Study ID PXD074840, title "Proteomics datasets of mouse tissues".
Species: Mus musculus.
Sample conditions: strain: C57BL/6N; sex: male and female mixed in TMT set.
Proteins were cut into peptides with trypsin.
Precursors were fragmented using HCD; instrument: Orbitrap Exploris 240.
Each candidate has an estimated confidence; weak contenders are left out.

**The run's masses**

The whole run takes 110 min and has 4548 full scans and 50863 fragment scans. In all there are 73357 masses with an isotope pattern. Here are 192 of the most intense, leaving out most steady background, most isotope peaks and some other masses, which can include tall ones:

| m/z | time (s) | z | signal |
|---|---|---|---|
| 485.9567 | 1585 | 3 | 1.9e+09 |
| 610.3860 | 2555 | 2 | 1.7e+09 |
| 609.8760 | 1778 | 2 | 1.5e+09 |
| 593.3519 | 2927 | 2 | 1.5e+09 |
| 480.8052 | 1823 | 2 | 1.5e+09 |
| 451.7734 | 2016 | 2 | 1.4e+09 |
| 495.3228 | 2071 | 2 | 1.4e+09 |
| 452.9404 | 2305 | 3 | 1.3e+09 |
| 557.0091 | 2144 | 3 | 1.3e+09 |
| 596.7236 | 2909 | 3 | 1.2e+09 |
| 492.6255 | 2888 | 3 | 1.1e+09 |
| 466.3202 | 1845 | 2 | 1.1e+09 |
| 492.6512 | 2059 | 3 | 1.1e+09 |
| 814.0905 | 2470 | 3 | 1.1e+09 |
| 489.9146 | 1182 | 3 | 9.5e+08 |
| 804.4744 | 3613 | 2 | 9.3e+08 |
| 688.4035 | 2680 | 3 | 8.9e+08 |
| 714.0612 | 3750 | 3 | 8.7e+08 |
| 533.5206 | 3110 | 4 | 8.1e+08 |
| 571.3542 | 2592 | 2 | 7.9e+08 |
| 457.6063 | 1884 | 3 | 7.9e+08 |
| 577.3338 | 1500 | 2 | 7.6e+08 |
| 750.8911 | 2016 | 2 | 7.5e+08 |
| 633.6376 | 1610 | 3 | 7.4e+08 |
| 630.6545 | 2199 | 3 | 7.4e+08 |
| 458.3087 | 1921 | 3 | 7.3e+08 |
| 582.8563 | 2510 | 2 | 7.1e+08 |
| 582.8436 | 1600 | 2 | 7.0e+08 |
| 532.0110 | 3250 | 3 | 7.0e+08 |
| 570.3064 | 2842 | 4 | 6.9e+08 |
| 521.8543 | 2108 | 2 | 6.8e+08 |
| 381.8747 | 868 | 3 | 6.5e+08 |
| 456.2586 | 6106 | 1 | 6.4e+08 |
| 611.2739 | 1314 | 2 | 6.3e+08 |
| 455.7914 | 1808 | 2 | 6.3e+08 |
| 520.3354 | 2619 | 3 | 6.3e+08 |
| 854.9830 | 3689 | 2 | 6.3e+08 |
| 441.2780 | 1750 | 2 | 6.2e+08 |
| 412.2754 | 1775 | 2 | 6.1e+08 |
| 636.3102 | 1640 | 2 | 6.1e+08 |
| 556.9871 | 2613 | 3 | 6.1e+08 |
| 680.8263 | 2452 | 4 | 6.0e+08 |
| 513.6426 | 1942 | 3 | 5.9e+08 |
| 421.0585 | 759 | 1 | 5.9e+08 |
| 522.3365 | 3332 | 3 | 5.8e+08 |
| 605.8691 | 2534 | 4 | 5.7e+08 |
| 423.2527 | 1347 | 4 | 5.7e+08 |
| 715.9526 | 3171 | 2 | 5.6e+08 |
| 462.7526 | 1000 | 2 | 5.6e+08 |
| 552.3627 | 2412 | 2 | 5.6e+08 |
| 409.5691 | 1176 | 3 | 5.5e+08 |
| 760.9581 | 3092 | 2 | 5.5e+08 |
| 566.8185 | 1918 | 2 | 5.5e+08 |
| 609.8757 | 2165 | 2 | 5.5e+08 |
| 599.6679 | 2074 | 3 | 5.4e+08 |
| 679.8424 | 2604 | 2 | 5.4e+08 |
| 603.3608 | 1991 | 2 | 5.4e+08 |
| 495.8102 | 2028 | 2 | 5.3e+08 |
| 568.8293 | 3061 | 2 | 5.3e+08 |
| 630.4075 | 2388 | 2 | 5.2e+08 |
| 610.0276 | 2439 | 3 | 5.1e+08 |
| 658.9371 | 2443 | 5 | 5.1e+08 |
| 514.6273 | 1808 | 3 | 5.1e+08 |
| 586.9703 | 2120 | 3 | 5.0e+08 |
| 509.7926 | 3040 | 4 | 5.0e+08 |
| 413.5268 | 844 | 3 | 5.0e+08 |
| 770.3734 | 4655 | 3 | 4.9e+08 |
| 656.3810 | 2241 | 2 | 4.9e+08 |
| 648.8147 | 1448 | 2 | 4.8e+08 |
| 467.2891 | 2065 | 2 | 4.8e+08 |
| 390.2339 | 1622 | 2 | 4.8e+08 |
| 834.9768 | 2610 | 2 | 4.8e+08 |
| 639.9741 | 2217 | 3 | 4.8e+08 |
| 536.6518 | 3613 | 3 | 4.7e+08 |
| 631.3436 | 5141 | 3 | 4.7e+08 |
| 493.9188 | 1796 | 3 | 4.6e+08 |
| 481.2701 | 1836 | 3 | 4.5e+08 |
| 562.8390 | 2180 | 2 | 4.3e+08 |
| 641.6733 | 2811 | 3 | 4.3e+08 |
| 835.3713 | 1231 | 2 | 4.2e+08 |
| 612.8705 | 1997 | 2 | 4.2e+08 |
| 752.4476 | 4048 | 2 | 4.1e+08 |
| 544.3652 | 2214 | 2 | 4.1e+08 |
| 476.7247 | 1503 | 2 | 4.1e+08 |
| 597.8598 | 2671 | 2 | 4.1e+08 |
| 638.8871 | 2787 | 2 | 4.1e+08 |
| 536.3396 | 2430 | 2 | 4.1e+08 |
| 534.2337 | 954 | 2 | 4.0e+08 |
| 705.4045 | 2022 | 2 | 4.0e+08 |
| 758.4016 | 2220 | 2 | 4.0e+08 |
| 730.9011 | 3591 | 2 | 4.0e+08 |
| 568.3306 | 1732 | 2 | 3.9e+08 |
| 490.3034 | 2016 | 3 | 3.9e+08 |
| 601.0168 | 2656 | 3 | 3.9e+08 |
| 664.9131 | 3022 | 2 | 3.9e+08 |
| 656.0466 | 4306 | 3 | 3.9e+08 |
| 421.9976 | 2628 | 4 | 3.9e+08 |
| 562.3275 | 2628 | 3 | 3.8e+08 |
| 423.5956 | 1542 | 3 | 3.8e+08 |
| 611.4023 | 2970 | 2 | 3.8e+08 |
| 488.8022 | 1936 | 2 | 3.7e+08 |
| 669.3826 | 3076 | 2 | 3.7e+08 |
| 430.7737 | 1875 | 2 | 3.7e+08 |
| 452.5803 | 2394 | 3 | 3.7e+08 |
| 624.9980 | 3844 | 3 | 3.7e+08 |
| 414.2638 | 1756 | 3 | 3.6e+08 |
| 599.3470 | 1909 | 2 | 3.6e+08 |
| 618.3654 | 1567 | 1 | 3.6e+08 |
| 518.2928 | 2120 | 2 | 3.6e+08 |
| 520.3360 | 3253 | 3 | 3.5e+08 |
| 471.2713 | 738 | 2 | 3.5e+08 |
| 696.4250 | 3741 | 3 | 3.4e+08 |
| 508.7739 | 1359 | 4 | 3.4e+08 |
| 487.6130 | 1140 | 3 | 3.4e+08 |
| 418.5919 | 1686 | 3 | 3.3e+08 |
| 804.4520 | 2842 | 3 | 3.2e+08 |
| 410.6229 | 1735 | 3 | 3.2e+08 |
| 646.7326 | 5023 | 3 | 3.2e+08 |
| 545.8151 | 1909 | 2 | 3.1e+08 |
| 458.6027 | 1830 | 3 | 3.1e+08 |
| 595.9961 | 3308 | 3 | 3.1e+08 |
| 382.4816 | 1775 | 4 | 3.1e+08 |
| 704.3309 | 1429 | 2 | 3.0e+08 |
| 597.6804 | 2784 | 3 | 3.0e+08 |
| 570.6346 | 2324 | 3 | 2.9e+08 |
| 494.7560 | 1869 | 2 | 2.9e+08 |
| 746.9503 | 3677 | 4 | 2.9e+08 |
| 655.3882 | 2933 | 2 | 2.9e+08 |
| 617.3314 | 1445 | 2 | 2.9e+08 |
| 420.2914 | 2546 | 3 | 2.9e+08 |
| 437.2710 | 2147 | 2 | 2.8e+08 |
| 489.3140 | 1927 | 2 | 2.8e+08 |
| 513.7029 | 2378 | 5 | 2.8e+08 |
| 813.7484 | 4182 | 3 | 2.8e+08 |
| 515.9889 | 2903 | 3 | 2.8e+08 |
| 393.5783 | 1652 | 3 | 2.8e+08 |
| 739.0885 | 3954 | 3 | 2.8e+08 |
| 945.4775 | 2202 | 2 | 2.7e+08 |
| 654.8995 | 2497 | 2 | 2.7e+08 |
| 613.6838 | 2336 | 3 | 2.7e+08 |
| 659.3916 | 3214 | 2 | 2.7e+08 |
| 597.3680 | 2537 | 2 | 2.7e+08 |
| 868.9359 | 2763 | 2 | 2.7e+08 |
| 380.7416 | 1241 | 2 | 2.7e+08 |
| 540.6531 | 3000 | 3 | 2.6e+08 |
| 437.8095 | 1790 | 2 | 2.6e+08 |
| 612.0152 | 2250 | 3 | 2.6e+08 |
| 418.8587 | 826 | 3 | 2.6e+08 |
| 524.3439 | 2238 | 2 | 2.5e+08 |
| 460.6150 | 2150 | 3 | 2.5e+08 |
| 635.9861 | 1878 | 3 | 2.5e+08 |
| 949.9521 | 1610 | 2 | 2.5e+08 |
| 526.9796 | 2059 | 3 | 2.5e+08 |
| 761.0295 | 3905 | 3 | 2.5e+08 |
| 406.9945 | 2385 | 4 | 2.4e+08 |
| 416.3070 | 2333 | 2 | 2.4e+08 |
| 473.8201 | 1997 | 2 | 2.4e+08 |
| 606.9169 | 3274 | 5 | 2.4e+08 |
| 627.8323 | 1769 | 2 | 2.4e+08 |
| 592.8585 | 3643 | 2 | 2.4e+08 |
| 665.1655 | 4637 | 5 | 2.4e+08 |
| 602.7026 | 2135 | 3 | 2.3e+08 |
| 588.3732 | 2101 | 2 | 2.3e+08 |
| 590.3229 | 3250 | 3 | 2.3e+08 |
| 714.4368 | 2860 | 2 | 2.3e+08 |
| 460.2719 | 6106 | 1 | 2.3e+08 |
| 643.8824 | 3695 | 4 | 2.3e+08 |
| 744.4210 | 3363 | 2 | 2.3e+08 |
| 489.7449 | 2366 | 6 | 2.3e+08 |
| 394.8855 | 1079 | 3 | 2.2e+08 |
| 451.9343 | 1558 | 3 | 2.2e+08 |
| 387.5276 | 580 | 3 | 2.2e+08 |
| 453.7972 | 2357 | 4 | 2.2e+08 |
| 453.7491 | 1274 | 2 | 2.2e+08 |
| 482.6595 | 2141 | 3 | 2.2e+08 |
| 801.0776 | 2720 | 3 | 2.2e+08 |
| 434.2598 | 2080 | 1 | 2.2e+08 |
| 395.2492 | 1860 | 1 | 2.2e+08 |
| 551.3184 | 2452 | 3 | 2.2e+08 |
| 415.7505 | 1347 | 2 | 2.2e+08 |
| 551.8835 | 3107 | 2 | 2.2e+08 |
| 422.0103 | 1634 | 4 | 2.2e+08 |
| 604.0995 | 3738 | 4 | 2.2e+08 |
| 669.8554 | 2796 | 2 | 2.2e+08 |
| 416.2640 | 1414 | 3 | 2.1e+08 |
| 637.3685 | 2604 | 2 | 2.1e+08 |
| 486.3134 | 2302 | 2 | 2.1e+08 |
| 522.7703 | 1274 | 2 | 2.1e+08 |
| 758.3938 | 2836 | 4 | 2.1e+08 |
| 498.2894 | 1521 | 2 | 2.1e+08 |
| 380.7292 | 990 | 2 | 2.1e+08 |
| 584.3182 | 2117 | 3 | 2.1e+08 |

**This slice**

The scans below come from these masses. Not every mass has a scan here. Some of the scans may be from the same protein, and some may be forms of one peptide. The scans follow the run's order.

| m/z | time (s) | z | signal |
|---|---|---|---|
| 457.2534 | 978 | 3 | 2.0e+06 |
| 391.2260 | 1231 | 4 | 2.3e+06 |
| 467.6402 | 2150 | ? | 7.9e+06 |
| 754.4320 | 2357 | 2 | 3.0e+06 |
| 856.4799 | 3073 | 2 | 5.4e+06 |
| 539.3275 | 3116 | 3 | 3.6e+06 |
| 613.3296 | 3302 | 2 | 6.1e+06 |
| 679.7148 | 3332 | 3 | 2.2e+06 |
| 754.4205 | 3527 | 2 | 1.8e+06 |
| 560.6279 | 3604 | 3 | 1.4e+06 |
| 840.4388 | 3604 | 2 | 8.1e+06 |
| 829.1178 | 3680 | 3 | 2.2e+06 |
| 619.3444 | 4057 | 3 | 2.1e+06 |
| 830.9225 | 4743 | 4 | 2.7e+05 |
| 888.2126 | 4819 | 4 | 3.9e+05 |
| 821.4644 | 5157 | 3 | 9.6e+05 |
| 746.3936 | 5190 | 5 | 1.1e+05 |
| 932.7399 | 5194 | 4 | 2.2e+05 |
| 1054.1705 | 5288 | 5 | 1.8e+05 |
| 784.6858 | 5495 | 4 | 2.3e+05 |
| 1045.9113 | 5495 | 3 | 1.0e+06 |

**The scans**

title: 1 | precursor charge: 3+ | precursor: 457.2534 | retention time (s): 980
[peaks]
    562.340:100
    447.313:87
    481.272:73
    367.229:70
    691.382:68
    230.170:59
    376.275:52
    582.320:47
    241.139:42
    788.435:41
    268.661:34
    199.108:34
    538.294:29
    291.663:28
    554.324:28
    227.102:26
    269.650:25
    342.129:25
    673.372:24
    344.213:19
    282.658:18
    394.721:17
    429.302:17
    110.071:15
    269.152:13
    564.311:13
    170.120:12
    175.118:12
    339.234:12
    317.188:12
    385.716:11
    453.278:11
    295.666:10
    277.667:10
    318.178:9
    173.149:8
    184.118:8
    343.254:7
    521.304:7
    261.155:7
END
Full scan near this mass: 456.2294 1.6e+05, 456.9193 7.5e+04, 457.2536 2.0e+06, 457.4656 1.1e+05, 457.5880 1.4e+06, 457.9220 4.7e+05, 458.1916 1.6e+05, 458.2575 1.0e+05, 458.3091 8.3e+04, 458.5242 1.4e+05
Marked peaks: 376.28 y(1) | 447.31 y(2) | 562.34 y(3) | 691.38 y(4) | 788.44 y(5) | 394.72 y(5)²⁺ | 367.23 b(1) | 184.12 b(1)²⁺ | 481.27 b(2) | 241.14 b(2)²⁺ | 582.32 b(3) | 291.66 b(3)²⁺ | 429.30 y(2)-H2O | 673.37 y(4)-H2O | 385.72 y(5)-H2O²⁺ | 564.31 b(3)-H2O | 282.66 b(3)-H2O²⁺ | 339.23 a(1) | 453.28 a(2) | 554.32 a(3) | 199.11 int(TP) | 227.10 int(PE) | 342.13 int(PED) | 110.07 imm(H) | 230.17 cleaved tag
Ranking: {"(+229.16)-HNTPEDAK(+229.16)": "99%"}
Source protein: Dolichyl-diphosphooligosaccharide--protein glycosyltransferase subunit STT3A (Stt3a, P46978)

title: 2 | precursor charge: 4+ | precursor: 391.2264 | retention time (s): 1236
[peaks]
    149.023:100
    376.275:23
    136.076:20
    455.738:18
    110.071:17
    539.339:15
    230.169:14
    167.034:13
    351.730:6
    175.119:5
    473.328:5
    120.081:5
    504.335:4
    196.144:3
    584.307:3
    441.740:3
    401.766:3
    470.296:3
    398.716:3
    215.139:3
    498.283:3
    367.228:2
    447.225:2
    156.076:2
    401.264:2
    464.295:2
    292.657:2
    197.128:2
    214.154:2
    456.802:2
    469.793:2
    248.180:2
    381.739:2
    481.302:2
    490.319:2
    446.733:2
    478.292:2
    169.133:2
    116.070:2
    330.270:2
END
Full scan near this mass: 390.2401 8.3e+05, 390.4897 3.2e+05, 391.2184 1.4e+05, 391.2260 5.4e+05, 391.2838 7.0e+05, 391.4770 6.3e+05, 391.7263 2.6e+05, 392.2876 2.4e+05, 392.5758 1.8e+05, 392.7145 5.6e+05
Marked peaks: 376.28 y(1) | 539.34 y(2) | 398.72 b(5)²⁺ | 455.74 b(6)²⁺ | 446.73 b(6)-H2O²⁺ | 447.23 b(6)-NH3²⁺ | 110.07 imm(H) | 136.08 imm(Y) | 230.17 cleaved tag
Ranking: {"(+229.16)-RDHASNIYK(+229.16)": "99%"}
Source protein: CD151 antigen (Cd151, O35566)

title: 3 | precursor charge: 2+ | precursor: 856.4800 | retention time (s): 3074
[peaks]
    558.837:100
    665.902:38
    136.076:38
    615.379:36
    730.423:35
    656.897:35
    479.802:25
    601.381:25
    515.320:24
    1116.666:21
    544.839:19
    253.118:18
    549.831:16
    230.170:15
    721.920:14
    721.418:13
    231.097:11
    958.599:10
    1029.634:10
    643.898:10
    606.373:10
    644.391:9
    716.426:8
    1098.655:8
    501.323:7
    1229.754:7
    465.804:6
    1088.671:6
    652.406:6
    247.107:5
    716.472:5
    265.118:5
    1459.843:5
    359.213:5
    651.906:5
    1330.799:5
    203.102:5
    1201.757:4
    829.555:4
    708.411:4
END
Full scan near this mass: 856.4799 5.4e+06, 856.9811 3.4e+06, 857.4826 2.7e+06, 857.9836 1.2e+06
Marked peaks: 253.12 y(2) | 359.21 b(1) | 716.47 b(2) | 829.56 b(3) | 958.60 b(4) | 1029.63 b(5) | 515.32 b(5)²⁺ | 1116.67 b(6) | 558.84 b(6)²⁺ | 1229.75 b(7) | 615.38 b(7)²⁺ | 1330.80 b(8) | 665.90 b(8)²⁺ | 1459.84 b(9) | 730.42 b(9)²⁺ | 1098.66 b(6)-H2O | 549.83 b(6)-H2O²⁺ | 606.37 b(7)-H2O²⁺ | 656.90 b(8)-H2O²⁺ | 721.42 b(9)-H2O²⁺ | 1088.67 a(6) | 1201.76 a(7) | 203.10 int(TE-CO) | 231.10 int(TE) | 136.08 imm(Y) | 230.17 cleaved tag | 721.92 b(9)-H2O²⁺ isotope
Ranking: {"(+229.16)-EK(+229.16)LEASITEYA": "99%"}
Source protein: Thioredoxin (Txn, P10639)

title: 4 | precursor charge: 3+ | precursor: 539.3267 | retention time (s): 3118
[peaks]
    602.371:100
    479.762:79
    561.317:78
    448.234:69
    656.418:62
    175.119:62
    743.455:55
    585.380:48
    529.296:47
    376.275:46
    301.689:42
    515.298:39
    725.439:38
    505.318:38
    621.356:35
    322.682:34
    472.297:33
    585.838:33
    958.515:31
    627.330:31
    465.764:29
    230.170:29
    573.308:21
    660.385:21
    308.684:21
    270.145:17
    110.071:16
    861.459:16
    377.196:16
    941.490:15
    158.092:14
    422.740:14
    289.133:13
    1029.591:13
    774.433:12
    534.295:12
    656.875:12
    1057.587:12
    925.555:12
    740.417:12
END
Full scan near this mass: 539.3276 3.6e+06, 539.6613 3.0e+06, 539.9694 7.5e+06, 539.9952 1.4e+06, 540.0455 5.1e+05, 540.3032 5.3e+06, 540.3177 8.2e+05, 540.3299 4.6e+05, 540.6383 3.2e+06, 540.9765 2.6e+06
Marked peaks: 376.28 y(1) | 505.32 y(2) | 602.37 y(3) | 301.69 y(3)²⁺ | 472.30 b(2) | 585.38 b(3) | 656.42 b(4) | 743.46 b(5) | 725.44 b(5)-H2O | 925.56 b(7)-H2O | 270.15 int(TAP) | 230.17 cleaved tag
Ranking: {"(+229.16)-ELLASVTAPEK(+229.16)": "99%"}
Source protein: Pigment epithelium-derived factor (Serpinf1, P97298)

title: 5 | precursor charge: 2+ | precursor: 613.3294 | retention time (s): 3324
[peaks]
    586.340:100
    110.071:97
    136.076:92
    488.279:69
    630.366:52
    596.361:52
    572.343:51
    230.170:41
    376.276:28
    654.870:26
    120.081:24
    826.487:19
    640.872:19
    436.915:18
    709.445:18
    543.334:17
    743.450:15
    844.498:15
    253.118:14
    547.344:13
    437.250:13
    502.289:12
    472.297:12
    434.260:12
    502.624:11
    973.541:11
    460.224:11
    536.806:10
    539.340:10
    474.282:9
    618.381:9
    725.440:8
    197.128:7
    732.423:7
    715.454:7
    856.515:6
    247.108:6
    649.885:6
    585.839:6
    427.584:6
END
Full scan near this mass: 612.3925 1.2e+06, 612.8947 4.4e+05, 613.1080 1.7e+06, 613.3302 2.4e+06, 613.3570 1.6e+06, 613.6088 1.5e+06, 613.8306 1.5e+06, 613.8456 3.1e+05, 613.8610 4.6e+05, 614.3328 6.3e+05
Relative to scan 3, this peptide measures about 486.30 Da lighter. The peaks in common include scan 3's y(2). Moved by the same mass: scan 3's b(4) to 472.30 (b(2) here), b(5) to 543.33 (b(3) here), b(6) to 630.37 (b(4) here), b(7) to 743.45 (b(5) here), b(8) to 844.50 (b(6) here).
Marked peaks: 253.12 y(2) | 472.30 b(2) | 543.33 b(3) | 630.37 b(4) | 743.45 b(5) | 844.50 b(6) | 973.54 b(7) | 725.44 b(5)-H2O | 826.49 b(6)-H2O | 715.45 a(5) | 136.08 imm(Y) | 230.17 cleaved tag
Ranking: {"(+229.16)-LEASITEYA": "99%"}
Source protein: Thioredoxin (Txn, P10639)

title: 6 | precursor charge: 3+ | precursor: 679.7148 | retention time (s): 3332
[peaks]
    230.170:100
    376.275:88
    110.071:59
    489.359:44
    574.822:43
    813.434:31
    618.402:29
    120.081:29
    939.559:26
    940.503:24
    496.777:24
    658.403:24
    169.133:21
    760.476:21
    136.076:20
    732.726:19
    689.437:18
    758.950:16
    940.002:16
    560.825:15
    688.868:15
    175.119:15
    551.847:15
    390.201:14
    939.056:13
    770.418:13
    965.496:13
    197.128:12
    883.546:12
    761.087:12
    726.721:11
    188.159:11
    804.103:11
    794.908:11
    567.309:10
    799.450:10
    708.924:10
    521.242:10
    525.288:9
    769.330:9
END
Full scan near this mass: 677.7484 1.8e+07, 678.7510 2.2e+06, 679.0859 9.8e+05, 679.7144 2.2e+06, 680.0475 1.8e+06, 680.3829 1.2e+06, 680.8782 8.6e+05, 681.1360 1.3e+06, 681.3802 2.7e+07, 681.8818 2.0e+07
Marked peaks: 376.28 y(1) | 758.95 y(8)²⁺ | 390.20 b(1) | 521.24 b(2) | 120.08 imm(F) | 136.08 imm(Y) | 230.17 cleaved tag
Ranking: {"(+229.16)-C(+57.02)MPTFQFYK(+229.16)K(+229.16)": "90%"}
Source protein: Thioredoxin (Txn, P10639)

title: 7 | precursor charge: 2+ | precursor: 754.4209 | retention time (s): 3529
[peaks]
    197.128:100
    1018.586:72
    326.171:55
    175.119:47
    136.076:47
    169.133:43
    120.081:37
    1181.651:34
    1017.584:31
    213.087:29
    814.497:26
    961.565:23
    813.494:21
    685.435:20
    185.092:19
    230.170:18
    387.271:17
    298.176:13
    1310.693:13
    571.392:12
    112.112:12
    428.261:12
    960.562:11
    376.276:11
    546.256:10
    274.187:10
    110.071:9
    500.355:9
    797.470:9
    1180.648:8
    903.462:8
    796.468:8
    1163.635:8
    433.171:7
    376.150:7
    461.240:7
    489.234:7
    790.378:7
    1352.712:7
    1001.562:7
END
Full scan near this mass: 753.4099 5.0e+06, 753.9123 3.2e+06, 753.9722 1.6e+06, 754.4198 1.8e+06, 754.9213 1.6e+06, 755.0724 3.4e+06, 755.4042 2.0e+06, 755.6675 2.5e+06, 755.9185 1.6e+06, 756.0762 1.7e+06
Marked peaks: 175.12 y(1) | 790.38 b(6) | 903.46 b(7) | 1163.64 b(9) | 120.08 imm(F) | 230.17 cleaved tag
Ranking: {"(+229.16)-DTDTGALLFIGR": "90%"}
Source protein: Pigment epithelium-derived factor (Serpinf1, P97298)

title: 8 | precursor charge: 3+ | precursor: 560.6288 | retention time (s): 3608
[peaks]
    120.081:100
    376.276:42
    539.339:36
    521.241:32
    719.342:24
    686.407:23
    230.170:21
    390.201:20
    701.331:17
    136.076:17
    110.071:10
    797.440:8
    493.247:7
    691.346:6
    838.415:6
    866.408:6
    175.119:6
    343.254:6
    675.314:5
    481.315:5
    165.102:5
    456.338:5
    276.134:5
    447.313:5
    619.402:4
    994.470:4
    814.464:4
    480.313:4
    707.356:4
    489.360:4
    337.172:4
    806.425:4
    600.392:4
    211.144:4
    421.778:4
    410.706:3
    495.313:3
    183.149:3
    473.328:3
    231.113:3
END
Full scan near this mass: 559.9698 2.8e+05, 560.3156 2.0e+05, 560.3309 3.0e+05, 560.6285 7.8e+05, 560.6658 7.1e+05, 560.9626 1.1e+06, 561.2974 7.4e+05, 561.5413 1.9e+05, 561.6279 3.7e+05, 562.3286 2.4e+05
Compared with scan 6, this peptide measures about 357.26 Da lighter. The peaks in common include that scan's b(1), b(2) and y(1).
Marked peaks: 376.28 y(1) | 539.34 y(2) | 686.41 y(3) | 814.46 y(4) | 390.20 b(1) | 521.24 b(2) | 719.34 b(4) | 866.41 b(5) | 994.47 b(6) | 797.44 y(4)-NH3 | 701.33 b(4)-H2O | 493.25 a(2) | 691.35 a(4) | 838.42 a(5) | 276.13 int(FQ) | 120.08 imm(F) | 136.08 imm(Y) | 230.17 cleaved tag
Ranking: {"(+229.16)-C(+57.02)MPTFQFYK(+229.16)": "99%"}
Source protein: Thioredoxin (Txn, P10639)

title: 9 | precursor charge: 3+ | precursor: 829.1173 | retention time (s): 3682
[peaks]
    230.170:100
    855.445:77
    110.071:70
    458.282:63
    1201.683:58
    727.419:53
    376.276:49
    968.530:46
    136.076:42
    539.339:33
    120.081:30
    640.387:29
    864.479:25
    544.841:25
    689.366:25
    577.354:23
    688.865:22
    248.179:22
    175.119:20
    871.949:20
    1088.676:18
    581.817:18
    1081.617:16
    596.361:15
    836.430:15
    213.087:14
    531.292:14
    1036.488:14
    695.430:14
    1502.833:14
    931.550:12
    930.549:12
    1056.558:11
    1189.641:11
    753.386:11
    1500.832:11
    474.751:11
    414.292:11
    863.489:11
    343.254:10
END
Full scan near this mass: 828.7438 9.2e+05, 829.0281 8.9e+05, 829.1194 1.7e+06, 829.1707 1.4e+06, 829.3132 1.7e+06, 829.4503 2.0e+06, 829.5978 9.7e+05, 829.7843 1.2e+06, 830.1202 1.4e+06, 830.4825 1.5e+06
Marked peaks: 376.28 y(1) | 539.34 y(2) | 640.39 y(3) | 727.42 y(4) | 864.48 y(5) | 1189.64 y(8) | 414.29 b(2) | 577.35 b(3) | 855.45 b(5) | 968.53 b(6) | 1081.62 b(7) | 213.09 int(PD) | 110.07 imm(H) | 136.08 imm(Y) | 230.17 cleaved tag
Ranking: {"(+229.16)-ALYYDLITNPDIHSTYK(+229.16)": "98%"}
Source protein: Pigment epithelium-derived factor (Serpinf1, P97298)

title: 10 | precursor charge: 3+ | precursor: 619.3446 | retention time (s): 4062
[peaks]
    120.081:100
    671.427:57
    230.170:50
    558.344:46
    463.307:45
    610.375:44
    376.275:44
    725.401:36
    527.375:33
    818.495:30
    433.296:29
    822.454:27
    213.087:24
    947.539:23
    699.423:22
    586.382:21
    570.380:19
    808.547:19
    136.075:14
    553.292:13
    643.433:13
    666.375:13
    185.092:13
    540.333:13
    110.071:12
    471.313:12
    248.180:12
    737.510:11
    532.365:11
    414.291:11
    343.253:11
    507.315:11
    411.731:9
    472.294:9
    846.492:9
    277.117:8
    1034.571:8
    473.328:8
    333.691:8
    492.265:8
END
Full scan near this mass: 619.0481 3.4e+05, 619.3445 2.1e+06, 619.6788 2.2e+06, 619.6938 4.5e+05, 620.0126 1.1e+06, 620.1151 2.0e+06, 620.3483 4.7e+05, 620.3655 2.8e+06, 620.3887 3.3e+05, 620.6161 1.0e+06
Marked peaks: 376.28 y(1) | 463.31 y(2) | 610.38 y(3) | 725.40 y(4) | 822.45 y(5) | 411.73 y(5)²⁺ | 343.25 b(1) | 471.31 b(2) | 558.34 b(3) | 671.43 b(4) | 818.50 b(5) | 947.54 b(6) | 1034.57 b(7) | 540.33 b(3)-H2O | 643.43 a(4) | 185.09 int(SP) | 213.09 int(PD) | 277.12 int(FE) | 120.08 imm(F) | 230.17 cleaved tag
Ranking: {"(+229.16)-LQSLFESPDFSK(+229.16)": "99%"}
Source protein: Pigment epithelium-derived factor (Serpinf1, P97298)

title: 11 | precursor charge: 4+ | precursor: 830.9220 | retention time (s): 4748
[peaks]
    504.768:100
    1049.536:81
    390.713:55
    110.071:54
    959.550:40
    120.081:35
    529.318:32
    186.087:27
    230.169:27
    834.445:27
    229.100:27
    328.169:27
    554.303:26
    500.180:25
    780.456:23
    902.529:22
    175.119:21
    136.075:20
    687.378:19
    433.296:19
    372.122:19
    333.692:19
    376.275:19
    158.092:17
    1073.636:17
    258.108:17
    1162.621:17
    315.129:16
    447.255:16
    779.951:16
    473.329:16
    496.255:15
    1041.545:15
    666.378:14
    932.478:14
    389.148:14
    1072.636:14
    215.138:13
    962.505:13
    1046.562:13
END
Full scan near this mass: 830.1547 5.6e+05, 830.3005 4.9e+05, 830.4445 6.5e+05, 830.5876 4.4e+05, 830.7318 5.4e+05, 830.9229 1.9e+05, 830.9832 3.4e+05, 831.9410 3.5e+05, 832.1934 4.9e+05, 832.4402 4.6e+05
Marked peaks: 175.12 y(1) | 1041.55 y(8) | 186.09 b(2) | 315.13 b(3) | 158.09 a(2) | 110.07 imm(H) | 120.08 imm(F) | 136.08 imm(Y) | 230.17 cleaved tag
Ranking: {"NAEIGNK(+229.16)DFELDVLEEAYTTEHWLVR": "60%"}
Source protein: Dolichyl-diphosphooligosaccharide--protein glycosyltransferase subunit STT3A (Stt3a, P46978), if the peptide is right

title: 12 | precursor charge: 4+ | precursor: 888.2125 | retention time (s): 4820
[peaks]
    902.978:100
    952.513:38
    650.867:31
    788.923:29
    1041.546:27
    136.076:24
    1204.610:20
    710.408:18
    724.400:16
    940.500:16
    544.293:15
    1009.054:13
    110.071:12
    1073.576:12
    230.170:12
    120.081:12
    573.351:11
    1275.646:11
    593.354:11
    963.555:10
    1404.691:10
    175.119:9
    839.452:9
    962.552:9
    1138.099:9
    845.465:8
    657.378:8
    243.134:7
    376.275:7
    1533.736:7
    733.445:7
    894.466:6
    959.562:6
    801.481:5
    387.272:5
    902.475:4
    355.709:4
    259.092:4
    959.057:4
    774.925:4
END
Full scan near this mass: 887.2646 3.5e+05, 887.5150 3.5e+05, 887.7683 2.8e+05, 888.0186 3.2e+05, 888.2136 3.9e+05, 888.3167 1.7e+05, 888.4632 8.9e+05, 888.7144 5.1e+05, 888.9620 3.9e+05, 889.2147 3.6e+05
Marked peaks: 175.12 y(1) | 387.27 y(3) | 573.35 y(4) | 710.41 y(5) | 355.71 y(5)²⁺ | 839.45 y(6) | 940.50 y(7) | 1041.55 y(8) | 1204.61 y(9) | 1275.65 y(10) | 1404.69 y(11) | 1533.74 y(12) | 544.29 b(3) | 657.38 b(4) | 593.35 b(7)²⁺ | 650.87 b(8)²⁺ | 724.40 b(9)²⁺ | 788.92 b(10)²⁺ | 845.47 b(11)²⁺ | 902.98 b(12)²⁺ | 952.51 b(13)²⁺ | 1009.05 b(14)²⁺ | 1073.58 b(15)²⁺ | 1138.10 b(16)²⁺ | 894.47 b(12)-NH3²⁺ | 243.13 int(EI) | 259.09 int(EE) | 110.07 imm(H) | 120.08 imm(F) | 136.08 imm(Y) | 230.17 cleaved tag
Ranking: {"(+229.16)-NAEIGNK(+229.16)DFELDVLEEAYTTEHWLVR": "99%"}
Source protein: Dolichyl-diphosphooligosaccharide--protein glycosyltransferase subunit STT3A (Stt3a, P46978)

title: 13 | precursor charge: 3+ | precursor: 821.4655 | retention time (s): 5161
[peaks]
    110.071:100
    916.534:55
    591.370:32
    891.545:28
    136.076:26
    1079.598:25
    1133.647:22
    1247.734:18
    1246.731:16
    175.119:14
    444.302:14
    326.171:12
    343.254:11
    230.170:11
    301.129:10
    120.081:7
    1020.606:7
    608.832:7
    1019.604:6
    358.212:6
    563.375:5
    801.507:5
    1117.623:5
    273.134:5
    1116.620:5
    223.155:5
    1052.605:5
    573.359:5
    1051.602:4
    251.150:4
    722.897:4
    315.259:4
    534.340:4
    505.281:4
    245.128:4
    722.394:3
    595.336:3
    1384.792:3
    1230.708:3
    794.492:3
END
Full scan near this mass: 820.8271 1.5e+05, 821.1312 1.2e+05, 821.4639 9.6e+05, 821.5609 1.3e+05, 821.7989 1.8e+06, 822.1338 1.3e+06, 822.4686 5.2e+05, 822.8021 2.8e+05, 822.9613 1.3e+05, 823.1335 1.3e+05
Marked peaks: 175.12 y(1) | 534.34 y(4) | 794.49 y(6) | 891.55 y(7) | 1019.60 y(8) | 1133.65 y(9) | 1246.73 y(10) | 343.25 b(1) | 444.30 b(2) | 591.37 b(3) | 801.51 b(5) | 916.53 b(6) | 1079.60 b(7) | 608.83 b(8)²⁺ | 722.39 b(10)²⁺ | 1116.62 y(9)-NH3 | 573.36 b(3)-H2O | 315.26 a(1) | 563.38 a(3) | 1051.60 a(7) | 223.16 int(HL-CO) | 245.13 int(FP) | 251.15 int(HL) | 273.13 int(YH-CO) | 301.13 int(YH) | 326.17 int(PLD) | 358.21 int(FPL) | 505.28 int(PFLF) | 110.07 imm(H) | 120.08 imm(F) | 136.08 imm(Y) | 230.17 cleaved tag | 722.90 b(10)²⁺ isotope | 1020.61 y(8) isotope | 1052.61 a(7) isotope | 1117.62 y(9)-NH3 isotope | 1247.73 y(10) isotope
Ranking: {"(+229.16)-LTFPLDYHLNQPFLFVLR": "85%", "(+229.16)-LTFPLDYHLNQPFIFVLR": "15%"}
Source protein: Pigment epithelium-derived factor (Serpinf1, P97298)

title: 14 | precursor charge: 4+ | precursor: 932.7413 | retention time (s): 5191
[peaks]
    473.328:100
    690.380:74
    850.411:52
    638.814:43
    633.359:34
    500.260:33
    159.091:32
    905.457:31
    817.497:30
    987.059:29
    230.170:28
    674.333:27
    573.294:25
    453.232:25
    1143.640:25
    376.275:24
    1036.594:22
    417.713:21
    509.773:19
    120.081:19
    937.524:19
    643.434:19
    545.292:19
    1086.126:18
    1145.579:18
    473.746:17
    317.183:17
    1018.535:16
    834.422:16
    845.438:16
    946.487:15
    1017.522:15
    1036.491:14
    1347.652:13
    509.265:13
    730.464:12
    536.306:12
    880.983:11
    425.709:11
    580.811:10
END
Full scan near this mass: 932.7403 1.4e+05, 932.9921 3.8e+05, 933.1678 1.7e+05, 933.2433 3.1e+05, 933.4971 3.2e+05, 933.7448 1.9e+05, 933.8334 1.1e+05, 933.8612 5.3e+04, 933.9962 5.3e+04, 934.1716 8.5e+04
Marked peaks: 376.28 y(1) | 536.31 y(2) | 633.36 y(3) | 317.18 y(3)²⁺ | 690.38 y(4) | 850.41 y(5) | 425.71 y(5)²⁺ | 1036.49 y(6) | 834.42 b(5) | 905.46 b(6) | 1018.54 b(7) | 880.98 b(13)²⁺ | 937.52 b(14)²⁺ | 987.06 b(15)²⁺ | 1036.59 b(16)²⁺ | 1086.13 b(17)²⁺ | 1143.64 b(18)²⁺ | 120.08 imm(F) | 159.09 imm(W) | 230.17 cleaved tag
Ranking: {"(+229.16)-EAFQEALAAAGDK(+229.16)LVVVDFSATWC(+57.02)GPC(+57.02)K(+229.16)": "99%"}
Source protein: Thioredoxin (Txn, P10639)
Looks chimeric with: (+229.16)-VAMQDATAQMAMLQFISSGLPK(+229.16)/3 at m/z 932.83, with 473.33 y(2) | 643.43 y(4) | 730.46 y(5) | 817.50 y(6) | 845.44 b(6) | 946.49 b(7) | 1017.52 b(8) | 1145.58 b(9) | 1347.65 b(11)

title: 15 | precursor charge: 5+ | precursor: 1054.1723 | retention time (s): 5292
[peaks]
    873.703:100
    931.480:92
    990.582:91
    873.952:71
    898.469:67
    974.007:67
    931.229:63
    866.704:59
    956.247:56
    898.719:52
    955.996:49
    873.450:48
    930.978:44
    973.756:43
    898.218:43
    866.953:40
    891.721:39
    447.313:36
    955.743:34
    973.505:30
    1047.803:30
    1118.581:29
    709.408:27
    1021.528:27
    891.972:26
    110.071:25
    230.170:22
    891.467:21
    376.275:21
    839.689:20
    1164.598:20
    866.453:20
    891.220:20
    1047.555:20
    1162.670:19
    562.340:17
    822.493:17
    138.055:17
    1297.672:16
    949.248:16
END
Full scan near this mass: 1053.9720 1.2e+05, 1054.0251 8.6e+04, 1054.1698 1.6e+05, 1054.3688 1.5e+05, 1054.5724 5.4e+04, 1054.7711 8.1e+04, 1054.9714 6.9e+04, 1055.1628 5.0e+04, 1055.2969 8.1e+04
Marked peaks: 376.28 y(1) | 447.31 y(2) | 562.34 y(3) | 709.41 y(4) | 822.49 y(5) | 990.58 y(7) | 1162.67 y(9) | 1118.58 b(23)³⁺ | 1297.67 b(28)³⁺ | 110.07 imm(H) | 230.17 cleaved tag
Ranking: {"(+229.16)-QYQAAYEQELK(+229.16)DDLK(+229.16)GDLSGHFEHVMVALVTAPALFDAK(+229.16) isolated at M+2": "60%"}
Source protein: Annexin A3 (Anxa3, O35639), if the peptide is right

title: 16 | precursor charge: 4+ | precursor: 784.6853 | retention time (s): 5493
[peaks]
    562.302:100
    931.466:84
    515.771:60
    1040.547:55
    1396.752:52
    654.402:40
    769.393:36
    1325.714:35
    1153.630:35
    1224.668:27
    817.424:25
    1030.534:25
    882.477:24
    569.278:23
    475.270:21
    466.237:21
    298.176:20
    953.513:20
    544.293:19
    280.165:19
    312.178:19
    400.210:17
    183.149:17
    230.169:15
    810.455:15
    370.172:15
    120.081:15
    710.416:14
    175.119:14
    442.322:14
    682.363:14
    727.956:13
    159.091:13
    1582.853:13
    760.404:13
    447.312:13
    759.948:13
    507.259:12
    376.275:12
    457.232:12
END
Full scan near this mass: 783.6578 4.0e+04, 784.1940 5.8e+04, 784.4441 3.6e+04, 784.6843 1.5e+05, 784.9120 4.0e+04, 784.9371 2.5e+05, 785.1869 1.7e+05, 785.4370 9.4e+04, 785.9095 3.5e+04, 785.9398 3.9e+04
Marked peaks: 175.12 y(1) | 312.18 y(2) | 569.28 y(5) | 682.36 y(6) | 769.39 y(7) | 882.48 y(8) | 953.51 y(9) | 1040.55 y(10) | 1153.63 y(11) | 1224.67 y(12) | 1325.71 y(13) | 1396.75 y(14) | 1582.85 y(16) | 475.27 b(3) | 562.30 b(4) | 760.40 b(6) | 817.42 b(7) | 931.47 b(8) | 1030.53 b(9) | 544.29 b(4)-H2O | 280.17 int(LSP-H2O) | 298.18 int(LSP) | 370.17 int(PTGN) | 230.17 cleaved tag
Ranking: {"(+229.16)-SSASPTGNVLLSPLSVATALSALSLGAEHR": "99%"}
Source protein: Pigment epithelium-derived factor (Serpinf1, P97298)

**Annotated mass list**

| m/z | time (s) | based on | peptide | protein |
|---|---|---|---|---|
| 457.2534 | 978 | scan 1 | (+229.16)-HNTPEDAK(+229.16) | Stt3a |
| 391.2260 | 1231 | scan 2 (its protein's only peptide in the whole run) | (+229.16)-RDHASNIYK(+229.16) | Cd151 (rests on one peptide) |
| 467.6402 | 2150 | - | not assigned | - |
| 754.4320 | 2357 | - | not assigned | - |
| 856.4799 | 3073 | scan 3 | (+229.16)-EK(+229.16)LEASITEYA | Txn |
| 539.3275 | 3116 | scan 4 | (+229.16)-ELLASVTAPEK(+229.16) | Serpinf1 |
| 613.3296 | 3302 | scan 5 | (+229.16)-LEASITEYA | Txn |
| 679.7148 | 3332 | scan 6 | (+229.16)-C(+57.02)MPTFQFYK(+229.16)K(+229.16) | Txn |
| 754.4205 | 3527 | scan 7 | (+229.16)-DTDTGALLFIGR | Serpinf1 |
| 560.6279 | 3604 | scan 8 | (+229.16)-C(+57.02)MPTFQFYK(+229.16) | Txn |
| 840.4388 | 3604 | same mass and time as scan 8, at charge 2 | (+229.16)-C(+57.02)MPTFQFYK(+229.16) | Txn |
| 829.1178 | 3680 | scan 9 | (+229.16)-ALYYDLITNPDIHSTYK(+229.16) | Serpinf1 |
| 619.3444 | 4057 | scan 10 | (+229.16)-LQSLFESPDFSK(+229.16) | Serpinf1 |
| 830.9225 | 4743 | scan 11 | NAEIGNK(+229.16)DFELDVLEEAYTTEHWLVR (uncertain) | Stt3a, if the peptide is right |
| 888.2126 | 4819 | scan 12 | (+229.16)-NAEIGNK(+229.16)DFELDVLEEAYTTEHWLVR | Stt3a |
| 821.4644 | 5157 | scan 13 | (+229.16)-LTFPLDYHLNQPFLFVLR | Serpinf1 |
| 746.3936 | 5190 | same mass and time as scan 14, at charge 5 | (+229.16)-EAFQEALAAAGDK(+229.16)LVVVDFSATWC(+57.02)GPC(+57.02)K(+229.16) | Txn |
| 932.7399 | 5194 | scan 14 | (+229.16)-EAFQEALAAAGDK(+229.16)LVVVDFSATWC(+57.02)GPC(+57.02)K(+229.16) | Txn |
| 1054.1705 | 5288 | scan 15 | (+229.16)-QYQAAYEQELK(+229.16)DDLK(+229.16)GDLSGHFEHVMVALVTAPALFDAK(+229.16) isolated at M+2 (uncertain) | Anxa3, if the peptide is right |
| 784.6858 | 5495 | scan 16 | (+229.16)-SSASPTGNVLLSPLSVATALSALSLGAEHR | Serpinf1 |
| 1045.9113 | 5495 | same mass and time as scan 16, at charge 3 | (+229.16)-SSASPTGNVLLSPLSVATALSALSLGAEHR | Serpinf1 |

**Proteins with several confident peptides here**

- Scans 1 and 12: 2 peptides of Dolichyl-diphosphooligosaccharide--protein glycosyltransferase subunit STT3A (Stt3a, P46978). These scans cover residues 514-521 and 665-690 of its 705 residues. Scan 11 may belong here too.
- Scans 3, 5, 6, 8 and 14: 5 peptides of Thioredoxin (Txn, P10639). These scans cover residues 9-36, 73-82 and 95-105 of its 105 residues.
- Scans 4, 7, 9, 10, 13 and 16: 6 peptides of Pigment epithelium-derived factor (Serpinf1, P97298). These scans cover residues 69-98, 106-133, 333-344 and 381-410 of its 417 residues.